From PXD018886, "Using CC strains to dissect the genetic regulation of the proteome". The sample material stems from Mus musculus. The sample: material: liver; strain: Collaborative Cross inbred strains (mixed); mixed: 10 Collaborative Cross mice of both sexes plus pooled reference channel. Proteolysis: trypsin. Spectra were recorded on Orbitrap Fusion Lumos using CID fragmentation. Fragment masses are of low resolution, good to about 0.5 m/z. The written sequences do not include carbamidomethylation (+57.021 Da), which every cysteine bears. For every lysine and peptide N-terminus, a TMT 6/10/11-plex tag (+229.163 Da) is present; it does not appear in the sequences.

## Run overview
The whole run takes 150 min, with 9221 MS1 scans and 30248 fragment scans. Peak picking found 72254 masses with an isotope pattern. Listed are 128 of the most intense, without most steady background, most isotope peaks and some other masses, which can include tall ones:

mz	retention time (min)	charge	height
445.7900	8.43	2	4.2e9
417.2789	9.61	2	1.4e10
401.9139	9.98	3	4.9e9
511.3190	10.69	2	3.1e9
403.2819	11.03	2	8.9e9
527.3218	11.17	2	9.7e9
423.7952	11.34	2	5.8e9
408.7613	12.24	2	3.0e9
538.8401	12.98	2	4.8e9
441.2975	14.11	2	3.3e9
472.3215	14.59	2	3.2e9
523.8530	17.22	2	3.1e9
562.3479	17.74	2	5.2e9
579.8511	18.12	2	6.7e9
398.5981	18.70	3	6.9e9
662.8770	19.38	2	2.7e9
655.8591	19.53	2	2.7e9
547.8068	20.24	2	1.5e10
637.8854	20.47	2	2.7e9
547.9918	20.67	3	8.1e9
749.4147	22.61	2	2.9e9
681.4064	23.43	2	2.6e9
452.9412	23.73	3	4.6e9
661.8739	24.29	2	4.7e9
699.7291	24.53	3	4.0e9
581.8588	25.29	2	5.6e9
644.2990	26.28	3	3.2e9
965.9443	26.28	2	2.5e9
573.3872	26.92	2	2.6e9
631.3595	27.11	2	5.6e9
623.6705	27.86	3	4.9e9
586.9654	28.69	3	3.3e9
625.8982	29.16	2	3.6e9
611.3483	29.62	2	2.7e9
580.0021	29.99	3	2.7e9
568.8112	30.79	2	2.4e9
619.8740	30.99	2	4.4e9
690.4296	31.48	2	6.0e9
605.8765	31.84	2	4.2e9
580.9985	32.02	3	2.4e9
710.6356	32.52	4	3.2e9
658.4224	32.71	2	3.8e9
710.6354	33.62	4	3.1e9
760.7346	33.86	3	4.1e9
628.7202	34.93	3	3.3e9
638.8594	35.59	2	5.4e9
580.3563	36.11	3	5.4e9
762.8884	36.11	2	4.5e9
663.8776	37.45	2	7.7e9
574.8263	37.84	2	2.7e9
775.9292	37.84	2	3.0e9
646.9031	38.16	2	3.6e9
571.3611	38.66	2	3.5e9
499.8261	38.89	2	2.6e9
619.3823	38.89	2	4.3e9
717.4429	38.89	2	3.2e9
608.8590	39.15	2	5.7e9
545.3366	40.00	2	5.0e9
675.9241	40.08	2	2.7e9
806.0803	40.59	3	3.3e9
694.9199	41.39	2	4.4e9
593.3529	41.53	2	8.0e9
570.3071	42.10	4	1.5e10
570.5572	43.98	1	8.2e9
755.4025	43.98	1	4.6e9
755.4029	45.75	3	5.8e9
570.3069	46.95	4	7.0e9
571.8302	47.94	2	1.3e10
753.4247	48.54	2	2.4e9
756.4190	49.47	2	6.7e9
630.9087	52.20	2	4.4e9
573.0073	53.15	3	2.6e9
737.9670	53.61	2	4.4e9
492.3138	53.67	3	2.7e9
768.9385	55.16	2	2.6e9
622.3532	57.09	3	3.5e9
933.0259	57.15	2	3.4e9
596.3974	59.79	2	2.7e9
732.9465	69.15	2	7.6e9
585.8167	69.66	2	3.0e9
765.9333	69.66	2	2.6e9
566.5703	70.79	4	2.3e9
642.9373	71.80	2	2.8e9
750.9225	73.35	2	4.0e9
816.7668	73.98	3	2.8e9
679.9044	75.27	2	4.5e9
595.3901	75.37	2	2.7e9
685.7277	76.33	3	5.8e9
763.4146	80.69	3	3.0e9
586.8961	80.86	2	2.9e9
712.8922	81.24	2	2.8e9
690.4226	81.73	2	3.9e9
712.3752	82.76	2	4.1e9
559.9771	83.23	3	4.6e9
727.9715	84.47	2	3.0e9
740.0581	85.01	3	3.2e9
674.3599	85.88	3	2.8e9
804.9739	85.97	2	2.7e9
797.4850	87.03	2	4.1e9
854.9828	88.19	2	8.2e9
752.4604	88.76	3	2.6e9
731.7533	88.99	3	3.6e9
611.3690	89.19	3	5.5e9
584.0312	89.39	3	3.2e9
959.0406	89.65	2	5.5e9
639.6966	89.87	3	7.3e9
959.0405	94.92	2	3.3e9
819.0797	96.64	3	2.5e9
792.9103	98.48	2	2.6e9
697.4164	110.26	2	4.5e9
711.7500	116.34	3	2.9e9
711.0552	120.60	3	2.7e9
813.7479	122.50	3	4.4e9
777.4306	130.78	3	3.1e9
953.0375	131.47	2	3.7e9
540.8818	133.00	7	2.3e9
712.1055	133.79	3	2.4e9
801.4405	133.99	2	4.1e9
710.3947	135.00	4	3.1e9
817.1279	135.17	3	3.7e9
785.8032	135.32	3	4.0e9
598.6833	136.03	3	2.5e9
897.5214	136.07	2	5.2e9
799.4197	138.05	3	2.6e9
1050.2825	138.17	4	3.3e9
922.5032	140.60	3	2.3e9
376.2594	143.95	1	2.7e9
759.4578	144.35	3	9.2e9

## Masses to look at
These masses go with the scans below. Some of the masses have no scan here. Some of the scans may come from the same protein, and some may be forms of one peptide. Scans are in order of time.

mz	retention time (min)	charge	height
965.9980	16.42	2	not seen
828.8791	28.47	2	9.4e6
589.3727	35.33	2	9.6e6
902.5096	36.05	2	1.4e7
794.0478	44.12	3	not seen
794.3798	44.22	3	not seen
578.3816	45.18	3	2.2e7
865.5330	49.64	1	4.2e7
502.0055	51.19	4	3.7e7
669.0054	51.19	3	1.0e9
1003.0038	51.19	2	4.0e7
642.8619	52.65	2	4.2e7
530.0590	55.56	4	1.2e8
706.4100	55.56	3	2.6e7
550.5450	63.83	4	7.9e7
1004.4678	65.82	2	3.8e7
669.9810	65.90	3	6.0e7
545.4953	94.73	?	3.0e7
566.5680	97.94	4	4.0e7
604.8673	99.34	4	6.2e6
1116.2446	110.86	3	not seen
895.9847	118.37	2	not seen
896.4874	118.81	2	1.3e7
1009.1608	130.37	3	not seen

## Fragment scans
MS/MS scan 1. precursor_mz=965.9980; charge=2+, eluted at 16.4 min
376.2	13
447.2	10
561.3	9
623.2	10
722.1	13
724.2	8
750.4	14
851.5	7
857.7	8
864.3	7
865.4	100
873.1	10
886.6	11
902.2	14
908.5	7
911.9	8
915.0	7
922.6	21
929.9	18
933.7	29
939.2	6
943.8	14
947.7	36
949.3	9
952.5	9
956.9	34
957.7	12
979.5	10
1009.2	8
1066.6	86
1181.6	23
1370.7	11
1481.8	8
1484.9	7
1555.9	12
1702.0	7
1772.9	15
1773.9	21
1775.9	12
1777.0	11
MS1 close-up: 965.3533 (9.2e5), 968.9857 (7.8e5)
Likeliest peptide: GYGGSVDSGPTYNAK
Estimated confidence: very high, 99%
Annotated peaks: [(376.2, "y1"), (447.2, "y2"), (561.3, "y3"), (623.2, "a5"), (750.4, "b6"), (865.4, "b7"), (922.6, "y6"), (952.5, "b8"), (956.9, "prec-H2O 2+"), (979.5, "y7"), (1066.6, "y8"), (1181.6, "y9"), (1370.7, "b12"), (1481.8, "y13"), (1484.9, "b13"), (1555.9, "b14")]

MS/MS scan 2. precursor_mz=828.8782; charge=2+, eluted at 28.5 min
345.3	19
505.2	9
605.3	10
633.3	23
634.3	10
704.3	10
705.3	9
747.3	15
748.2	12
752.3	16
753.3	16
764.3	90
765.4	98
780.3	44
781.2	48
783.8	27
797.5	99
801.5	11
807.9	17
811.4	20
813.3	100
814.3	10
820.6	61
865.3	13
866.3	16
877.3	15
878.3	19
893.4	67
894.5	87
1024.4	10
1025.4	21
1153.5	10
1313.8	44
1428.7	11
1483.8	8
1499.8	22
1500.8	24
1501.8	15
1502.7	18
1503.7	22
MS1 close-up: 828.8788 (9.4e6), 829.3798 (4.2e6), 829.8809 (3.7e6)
Likeliest peptide: DCQFLPGGSMCR
Estimated confidence: high, 90%
Annotated peaks: [(345.3, "b1"), (505.2, "b2"), (605.3, "a3"), (633.3, "b3"), (634.3, "b3 iso1"), (747.3, "y7-NH3"), (752.3, "a4"), (764.3, "y7"), (780.3, "b4"), (865.3, "a5"), (877.3, "y8"), (893.4, "b5"), (1024.4, "y9")]

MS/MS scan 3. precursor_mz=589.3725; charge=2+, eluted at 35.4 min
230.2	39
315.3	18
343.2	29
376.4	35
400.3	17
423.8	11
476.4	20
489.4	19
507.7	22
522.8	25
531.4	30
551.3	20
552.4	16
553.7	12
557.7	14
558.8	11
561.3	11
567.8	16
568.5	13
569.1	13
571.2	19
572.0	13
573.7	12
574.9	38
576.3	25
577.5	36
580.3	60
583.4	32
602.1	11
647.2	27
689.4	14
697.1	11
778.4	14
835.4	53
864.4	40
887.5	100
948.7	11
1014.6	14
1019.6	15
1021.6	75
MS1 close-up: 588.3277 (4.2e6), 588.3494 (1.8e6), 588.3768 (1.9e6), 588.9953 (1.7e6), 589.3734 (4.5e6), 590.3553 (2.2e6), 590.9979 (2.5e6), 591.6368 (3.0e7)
Likeliest peptide: IGMASLK
Estimated confidence: high, 95%
Annotated peaks: [(315.3, "a1"), (343.2, "b1"), (376.4, "y1"), (400.3, "b2"), (489.4, "y2"), (531.4, "b3"), (576.3, "y3"), (580.3, "prec-H2O 2+"), (647.2, "y4"), (689.4, "b5"), (778.4, "y5"), (835.4, "y6")]

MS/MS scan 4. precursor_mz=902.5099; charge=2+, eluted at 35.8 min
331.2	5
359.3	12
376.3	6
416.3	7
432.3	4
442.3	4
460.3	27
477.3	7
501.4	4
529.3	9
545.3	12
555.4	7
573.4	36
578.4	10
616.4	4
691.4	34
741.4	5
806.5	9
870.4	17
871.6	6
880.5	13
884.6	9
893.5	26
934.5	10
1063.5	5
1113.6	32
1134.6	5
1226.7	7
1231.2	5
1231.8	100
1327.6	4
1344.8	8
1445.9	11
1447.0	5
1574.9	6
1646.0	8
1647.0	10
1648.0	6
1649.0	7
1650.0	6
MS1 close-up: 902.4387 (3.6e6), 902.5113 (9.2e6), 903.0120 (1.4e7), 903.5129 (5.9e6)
Likeliest peptide: ETLPAEQDLTTK
Estimated confidence: very high, 99%
Annotated peaks: [(331.2, "a1"), (359.3, "b1"), (376.3, "y1"), (432.3, "a2"), (442.3, "b2-H2O"), (460.3, "b2"), (477.3, "y2"), (545.3, "a3"), (555.4, "b3-H2O"), (573.4, "b3"), (578.4, "y3"), (616.4, "y9 2+"), (691.4, "y4"), (741.4, "b5"), (806.5, "y5"), (870.4, "b6"), (871.6, "b6 iso1"), (893.5, "prec-H2O 2+"), (934.5, "y6"), (1113.6, "b8"), (1134.6, "y8"), (1226.7, "b9"), (1231.8, "y9"), (1327.6, "b10"), (1344.8, "y10"), (1445.9, "y11"), (1447.0, "y11 iso1")]

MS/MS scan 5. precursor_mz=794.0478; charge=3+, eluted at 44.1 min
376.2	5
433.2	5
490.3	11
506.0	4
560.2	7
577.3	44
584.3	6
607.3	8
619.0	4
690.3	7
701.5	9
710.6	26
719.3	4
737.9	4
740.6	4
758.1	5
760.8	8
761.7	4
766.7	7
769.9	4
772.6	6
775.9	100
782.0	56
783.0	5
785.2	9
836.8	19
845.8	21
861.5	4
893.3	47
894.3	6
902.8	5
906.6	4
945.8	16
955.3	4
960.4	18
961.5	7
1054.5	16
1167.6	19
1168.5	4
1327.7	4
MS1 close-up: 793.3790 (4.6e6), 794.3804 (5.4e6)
Likeliest peptide: GTEDYCVICM[Oxidation]DTISNK
Estimated confidence: very high, 99%
Annotated peaks: [(376.2, "y1"), (490.3, "y2"), (560.2, "y3-NH3"), (577.3, "y3"), (584.3, "b8 2+"), (607.3, "y8 2+"), (690.3, "y4"), (737.9, "b10 2+"), (836.8, "b12-H2O 2+"), (845.8, "b12 2+"), (893.3, "b13-H2O 2+"), (906.6, "y6"), (945.8, "b14 2+"), (955.3, "b6"), (1054.5, "b7"), (1167.6, "b8"), (1168.5, "b8 iso1")]

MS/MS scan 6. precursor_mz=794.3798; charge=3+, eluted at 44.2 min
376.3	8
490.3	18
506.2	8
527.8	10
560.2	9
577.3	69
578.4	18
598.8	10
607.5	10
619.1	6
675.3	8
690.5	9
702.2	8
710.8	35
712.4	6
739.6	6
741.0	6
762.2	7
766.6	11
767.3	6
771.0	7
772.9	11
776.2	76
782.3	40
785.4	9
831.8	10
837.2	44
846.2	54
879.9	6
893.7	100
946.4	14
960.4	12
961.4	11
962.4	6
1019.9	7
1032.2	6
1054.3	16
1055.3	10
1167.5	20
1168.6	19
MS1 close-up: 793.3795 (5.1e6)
Likeliest peptide: GTEDYCVICM[Oxidation]DTISNK isolated at M+1
Estimated confidence: high, 90%
Annotated peaks: [(376.3, "y1"), (490.3, "y2"), (560.2, "y3-NH3"), (577.3, "y3"), (578.4, "y3 iso1"), (607.5, "y8 2+"), (690.5, "y4"), (767.3, "a5"), (846.2, "b12 2+"), (946.4, "b14 2+"), (1054.3, "b7"), (1055.3, "b7 iso1"), (1167.5, "b8"), (1168.6, "b8 iso1")]

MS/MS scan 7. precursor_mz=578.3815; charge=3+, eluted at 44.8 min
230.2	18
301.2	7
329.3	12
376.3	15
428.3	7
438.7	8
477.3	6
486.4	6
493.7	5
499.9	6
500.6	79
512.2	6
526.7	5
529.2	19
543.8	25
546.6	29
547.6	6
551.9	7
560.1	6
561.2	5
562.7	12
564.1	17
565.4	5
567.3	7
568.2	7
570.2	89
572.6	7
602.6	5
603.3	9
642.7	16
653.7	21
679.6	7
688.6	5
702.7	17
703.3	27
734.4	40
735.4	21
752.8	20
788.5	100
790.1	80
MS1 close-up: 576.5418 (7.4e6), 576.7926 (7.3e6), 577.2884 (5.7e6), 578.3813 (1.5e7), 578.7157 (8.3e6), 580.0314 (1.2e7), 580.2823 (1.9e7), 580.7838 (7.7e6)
Likeliest peptide: VVTIKPGGFK
Estimated confidence: very high, 99%
Annotated peaks: [(301.2, "a1"), (329.3, "b1"), (376.3, "y1"), (428.3, "b2"), (500.6, "b5 2+"), (529.2, "b3"), (546.6, "y6 2+"), (572.6, "prec-H2O 3+"), (603.3, "y7 2+"), (653.7, "y8 2+"), (679.6, "b9 2+"), (703.3, "y9 2+"), (734.4, "y5"), (735.4, "y5 iso1")]

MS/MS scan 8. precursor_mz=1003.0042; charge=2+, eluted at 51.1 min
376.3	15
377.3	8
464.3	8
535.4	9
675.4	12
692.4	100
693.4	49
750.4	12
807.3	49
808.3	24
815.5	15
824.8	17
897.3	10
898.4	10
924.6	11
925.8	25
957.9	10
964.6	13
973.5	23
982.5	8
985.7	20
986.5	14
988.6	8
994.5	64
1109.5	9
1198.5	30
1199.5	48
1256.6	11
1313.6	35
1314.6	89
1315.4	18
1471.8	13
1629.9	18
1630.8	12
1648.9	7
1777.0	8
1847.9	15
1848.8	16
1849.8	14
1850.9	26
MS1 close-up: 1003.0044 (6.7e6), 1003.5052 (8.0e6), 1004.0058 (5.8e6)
Likeliest peptide: FSASQFWDDCRK
Estimated confidence: very high, 99%
Annotated peaks: [(376.3, "y1"), (377.3, "b1"), (464.3, "b2"), (535.4, "b3"), (675.4, "y3-NH3"), (692.4, "y3"), (693.4, "y3 iso1"), (750.4, "b5"), (807.3, "y4"), (808.3, "y4 iso1"), (1198.5, "b8"), (1313.6, "b9"), (1629.9, "b11"), (1630.8, "b11 iso1")]

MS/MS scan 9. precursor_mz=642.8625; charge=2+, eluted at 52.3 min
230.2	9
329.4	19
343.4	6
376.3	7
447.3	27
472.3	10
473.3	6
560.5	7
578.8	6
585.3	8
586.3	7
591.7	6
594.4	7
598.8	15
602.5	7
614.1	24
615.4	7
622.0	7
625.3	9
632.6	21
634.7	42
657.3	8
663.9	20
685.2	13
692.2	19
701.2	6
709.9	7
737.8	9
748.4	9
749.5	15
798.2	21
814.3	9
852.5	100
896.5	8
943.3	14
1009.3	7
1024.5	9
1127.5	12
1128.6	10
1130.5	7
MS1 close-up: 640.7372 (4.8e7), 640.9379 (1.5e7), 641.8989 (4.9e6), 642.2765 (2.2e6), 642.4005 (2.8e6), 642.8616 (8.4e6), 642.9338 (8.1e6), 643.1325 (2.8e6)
Likeliest peptide: LEIYFQSR
Estimated confidence: high, 90%
Annotated peaks: [(343.4, "b1"), (472.3, "b2"), (585.3, "b3"), (634.7, "prec-NH3 2+"), (748.4, "b4")]

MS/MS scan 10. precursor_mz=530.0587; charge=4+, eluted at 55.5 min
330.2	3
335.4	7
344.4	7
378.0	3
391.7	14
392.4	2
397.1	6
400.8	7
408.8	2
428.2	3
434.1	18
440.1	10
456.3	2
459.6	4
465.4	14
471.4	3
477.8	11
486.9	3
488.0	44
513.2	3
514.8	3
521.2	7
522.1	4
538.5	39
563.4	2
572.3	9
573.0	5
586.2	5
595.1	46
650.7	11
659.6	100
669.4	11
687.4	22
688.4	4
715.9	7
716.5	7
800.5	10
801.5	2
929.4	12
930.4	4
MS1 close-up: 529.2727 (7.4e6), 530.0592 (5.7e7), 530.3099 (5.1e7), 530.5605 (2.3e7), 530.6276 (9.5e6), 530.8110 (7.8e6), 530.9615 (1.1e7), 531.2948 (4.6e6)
Likeliest peptide: IQDTIEITGTFKHR
Estimated confidence: very high, 99%
Annotated peaks: [(408.8, "y4 2+"), (440.1, "y9 3+"), (465.4, "b6 2+"), (477.8, "y10 3+"), (488.0, "y6 2+"), (538.5, "y7 2+"), (572.3, "b8 2+"), (595.1, "y8 2+"), (659.6, "y9 2+"), (669.4, "y3"), (687.4, "b4"), (688.4, "b4 iso1"), (800.5, "b5"), (801.5, "b5 iso1"), (929.4, "b6"), (930.4, "b6 iso1")]

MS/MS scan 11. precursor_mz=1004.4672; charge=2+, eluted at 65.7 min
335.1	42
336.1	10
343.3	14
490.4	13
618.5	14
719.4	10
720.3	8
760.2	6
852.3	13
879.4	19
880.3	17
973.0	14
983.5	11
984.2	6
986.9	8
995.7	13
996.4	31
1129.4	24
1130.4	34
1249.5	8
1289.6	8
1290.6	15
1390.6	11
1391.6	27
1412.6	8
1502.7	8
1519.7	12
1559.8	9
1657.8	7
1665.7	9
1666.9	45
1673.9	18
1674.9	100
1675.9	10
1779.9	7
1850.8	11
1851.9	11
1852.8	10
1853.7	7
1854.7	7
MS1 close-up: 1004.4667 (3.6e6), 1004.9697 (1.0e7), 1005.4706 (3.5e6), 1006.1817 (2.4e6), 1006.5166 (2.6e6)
Likeliest peptide: IFQTCPSANYFDCR
Estimated confidence: very high, 99%
Annotated peaks: [(335.1, "y2"), (343.3, "b1"), (490.4, "b2"), (618.5, "b3"), (719.4, "b4"), (879.4, "b5"), (995.7, "prec-H2O 2+"), (996.4, "prec-NH3 2+"), (1129.4, "y9"), (1289.6, "y10"), (1390.6, "y11"), (1665.7, "y13"), (1673.9, "b12")]

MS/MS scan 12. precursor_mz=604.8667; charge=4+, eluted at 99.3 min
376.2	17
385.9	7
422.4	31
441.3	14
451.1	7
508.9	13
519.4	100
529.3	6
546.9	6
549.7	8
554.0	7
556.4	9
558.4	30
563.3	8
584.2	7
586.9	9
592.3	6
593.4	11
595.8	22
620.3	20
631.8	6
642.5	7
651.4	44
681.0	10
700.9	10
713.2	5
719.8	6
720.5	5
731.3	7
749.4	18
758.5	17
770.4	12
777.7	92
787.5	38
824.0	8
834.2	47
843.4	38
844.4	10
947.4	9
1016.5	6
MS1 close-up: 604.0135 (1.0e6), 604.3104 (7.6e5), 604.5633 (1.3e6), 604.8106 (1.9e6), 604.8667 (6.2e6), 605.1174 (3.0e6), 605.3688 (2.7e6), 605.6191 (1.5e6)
Likeliest peptide: LSVLQMDVTKPEQIK
Estimated confidence: very high, 99%
Annotated peaks: [(376.2, "y1"), (422.4, "y5 2+"), (508.9, "b7 2+"), (529.3, "b3"), (558.4, "b8 2+"), (651.4, "y7 2+"), (700.9, "y8 2+"), (749.4, "y9-H2O 2+"), (758.5, "y9 2+"), (770.4, "b5"), (787.5, "b10 2+"), (824.0, "y10 2+"), (843.4, "y5"), (844.4, "y5 iso1"), (1016.5, "b7")]

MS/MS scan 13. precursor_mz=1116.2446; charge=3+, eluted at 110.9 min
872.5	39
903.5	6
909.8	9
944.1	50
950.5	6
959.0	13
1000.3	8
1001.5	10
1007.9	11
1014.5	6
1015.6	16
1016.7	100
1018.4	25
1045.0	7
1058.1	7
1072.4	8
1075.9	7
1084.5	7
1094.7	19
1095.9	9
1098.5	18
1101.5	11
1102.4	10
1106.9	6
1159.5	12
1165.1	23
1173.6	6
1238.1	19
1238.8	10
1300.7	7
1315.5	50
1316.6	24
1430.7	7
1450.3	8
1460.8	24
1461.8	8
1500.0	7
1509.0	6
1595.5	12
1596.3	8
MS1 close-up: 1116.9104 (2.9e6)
Likeliest peptide: TSNTNGVDTILDKVDGVSAEPTPESWR
Estimated confidence: very high, 99%
Annotated peaks: [(872.5, "y7"), (903.5, "b7"), (909.8, "b13 2+"), (944.1, "y15 2+"), (959.0, "b14 2+"), (1001.5, "y8 or y16 2+"), (1016.7, "b15 2+"), (1018.4, "b8"), (1045.0, "b16 2+"), (1058.1, "y17 2+"), (1072.4, "y9"), (1094.7, "b17 2+"), (1101.5, "b9-H2O"), (1102.4, "b9-H2O iso1"), (1159.5, "y10"), (1173.6, "b19 2+"), (1238.1, "b20 2+"), (1300.7, "y22 2+"), (1315.5, "y12"), (1316.6, "y12 iso1"), (1430.7, "y13"), (1450.3, "b24 2+"), (1509.0, "y26 2+")]

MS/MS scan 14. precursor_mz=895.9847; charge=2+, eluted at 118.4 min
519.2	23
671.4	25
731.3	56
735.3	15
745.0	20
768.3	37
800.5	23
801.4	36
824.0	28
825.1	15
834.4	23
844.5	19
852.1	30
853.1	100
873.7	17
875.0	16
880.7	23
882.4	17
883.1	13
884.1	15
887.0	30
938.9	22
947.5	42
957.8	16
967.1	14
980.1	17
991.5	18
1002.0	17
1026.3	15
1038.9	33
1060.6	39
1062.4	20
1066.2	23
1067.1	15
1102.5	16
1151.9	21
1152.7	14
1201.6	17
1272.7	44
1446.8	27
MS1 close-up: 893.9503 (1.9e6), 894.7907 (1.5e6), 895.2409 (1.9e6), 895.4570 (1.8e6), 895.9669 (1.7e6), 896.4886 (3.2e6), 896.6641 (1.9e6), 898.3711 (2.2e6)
Likeliest peptide: DSSPLAFIPFSAGPR
Estimated confidence: high, 90%
Annotated peaks: [(519.2, "b3"), (671.4, "y13-H2O 2+"), (731.3, "y7"), (800.5, "b6"), (844.5, "y8"), (887.0, "prec-H2O 2+"), (947.5, "b7"), (991.5, "y9"), (1060.6, "b8"), (1062.4, "y10"), (1272.7, "y12"), (1446.8, "y14")]

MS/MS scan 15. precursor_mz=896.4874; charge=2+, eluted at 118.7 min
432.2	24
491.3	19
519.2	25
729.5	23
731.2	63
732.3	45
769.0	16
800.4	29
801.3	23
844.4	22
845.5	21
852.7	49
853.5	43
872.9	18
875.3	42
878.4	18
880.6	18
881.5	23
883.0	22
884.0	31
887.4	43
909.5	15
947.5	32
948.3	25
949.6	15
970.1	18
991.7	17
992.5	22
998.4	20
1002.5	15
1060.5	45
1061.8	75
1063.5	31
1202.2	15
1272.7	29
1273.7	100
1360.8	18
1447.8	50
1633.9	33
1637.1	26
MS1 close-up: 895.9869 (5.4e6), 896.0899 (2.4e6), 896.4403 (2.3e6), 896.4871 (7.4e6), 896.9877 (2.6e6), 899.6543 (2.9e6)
Likeliest peptide: DSSPLAFIPFSAGPR isolated at M+1
Estimated confidence: high, 90%
Annotated peaks: [(432.2, "b2"), (491.3, "a3"), (519.2, "b3"), (729.5, "b5"), (731.2, "y7"), (800.4, "b6"), (844.4, "y8"), (887.4, "prec-H2O 2+"), (947.5, "b7"), (991.7, "y9"), (1060.5, "b8"), (1272.7, "y12")]

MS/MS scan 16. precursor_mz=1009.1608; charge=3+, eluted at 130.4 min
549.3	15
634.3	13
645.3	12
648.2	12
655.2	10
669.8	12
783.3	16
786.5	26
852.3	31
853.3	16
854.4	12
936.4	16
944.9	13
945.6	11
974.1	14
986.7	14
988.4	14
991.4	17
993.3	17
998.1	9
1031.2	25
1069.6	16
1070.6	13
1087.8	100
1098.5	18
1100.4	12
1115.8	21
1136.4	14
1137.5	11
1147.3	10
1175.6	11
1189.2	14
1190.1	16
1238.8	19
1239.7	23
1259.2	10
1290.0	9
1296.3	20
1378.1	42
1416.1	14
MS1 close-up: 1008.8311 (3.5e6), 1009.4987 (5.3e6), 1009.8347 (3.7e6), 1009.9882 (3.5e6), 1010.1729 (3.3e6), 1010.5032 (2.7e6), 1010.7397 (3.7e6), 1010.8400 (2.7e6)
Likeliest peptide: FGDIHVYEFYASTEGN[Deamidated]IGFVNYPR
Estimated confidence: low, 40%
Runners-up: FGDIHVYEFYASTEGNIGFVNYPR isolated at M+1 (very low, 20%); FGDIHVYEFYASTEGNIGFVN[Deamidated]YPR (very low, 10%)
Annotated peaks (top candidate): [(549.3, "y4 or b3"), (648.2, "y5"), (786.5, "b11 2+"), (852.3, "y7"), (853.3, "y7 iso1"), (944.9, "b14 2+"), (1031.2, "b16 2+"), (1087.8, "b17 2+"), (1238.8, "y21 2+ or b20 2+"), (1296.3, "b21 2+"), (1378.1, "b22 2+")]

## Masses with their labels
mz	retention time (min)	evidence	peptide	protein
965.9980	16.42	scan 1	GYGGSVDSGPTYNAK	Adam9
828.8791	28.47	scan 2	DCQFLPGGSMCR	Adam9
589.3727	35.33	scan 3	IGMASLK	Slc27a2
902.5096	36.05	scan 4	ETLPAEQDLTTK	Psma1
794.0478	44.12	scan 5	GTEDYCVICM[Oxidation]DTISNK	Dtx3l
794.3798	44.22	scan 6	GTEDYCVICM[Oxidation]DTISNK isolated at M+1	Dtx3l
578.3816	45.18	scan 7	VVTIKPGGFK	Hsd17b2
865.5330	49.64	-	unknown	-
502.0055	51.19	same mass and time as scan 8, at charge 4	FSASQFWDDCRK	Slc27a2
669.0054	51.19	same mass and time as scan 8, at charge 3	FSASQFWDDCRK	Slc27a2
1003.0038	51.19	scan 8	FSASQFWDDCRK	Slc27a2
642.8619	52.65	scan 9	LEIYFQSR	Dtx3l
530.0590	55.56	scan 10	IQDTIEITGTFKHR	Slc27a2
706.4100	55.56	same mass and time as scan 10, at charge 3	IQDTIEITGTFKHR	Slc27a2
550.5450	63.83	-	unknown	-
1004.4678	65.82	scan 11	IFQTCPSANYFDCR	Psma1
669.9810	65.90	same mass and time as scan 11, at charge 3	IFQTCPSANYFDCR	Psma1
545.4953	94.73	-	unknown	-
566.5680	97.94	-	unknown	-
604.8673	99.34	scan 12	LSVLQMDVTKPEQIK	Hsd17b2
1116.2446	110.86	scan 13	TSNTNGVDTILDKVDGVSAEPTPESWR	Slc27a2
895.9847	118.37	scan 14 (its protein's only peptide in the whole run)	DSSPLAFIPFSAGPR	Cyp4f14 (rests on one peptide)
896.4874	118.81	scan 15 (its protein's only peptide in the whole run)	DSSPLAFIPFSAGPR isolated at M+1	Cyp4f14 (rests on one peptide)
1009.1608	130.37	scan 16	FGDIHVYEFYASTEGN[Deamidated]IGFVNYPR (only a guess)	Slc27a2, if the peptide is right

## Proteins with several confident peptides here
- Scans 1 and 2: 2 peptides of Disintegrin and metalloproteinase domain-containing protein 9 (Adam9, Q61072). These scans cover residues 463-474 and 677-691 of its 845 residues.
- Scans 3, 8, 10 and 13: 4 peptides of Long-chain fatty acid transport protein 2 (Slc27a2, O35488). These scans cover residues 185-211, 292-303, 524-530 and 561-574 of its 620 residues. Scan 16 may belong here too.
- Scans 4 and 11: 2 peptides of Proteasome subunit alpha type-1 (Psma1, Q9R1P4). These scans cover residues 144-157 and 197-208 of its 263 residues.
- Scans 5, 6 and 9: 2 peptides of E3 ubiquitin-protein ligase DTX3L (Dtx3l, Q3UIR3). These scans cover residues 26-33 and 564-579 of its 748 residues.
- Scans 7 and 12: 2 peptides of Estradiol 17-beta-dehydrogenase 2 (Hsd17b2, P51658). These scans cover residues 133-147 and 258-267 of its 381 residues.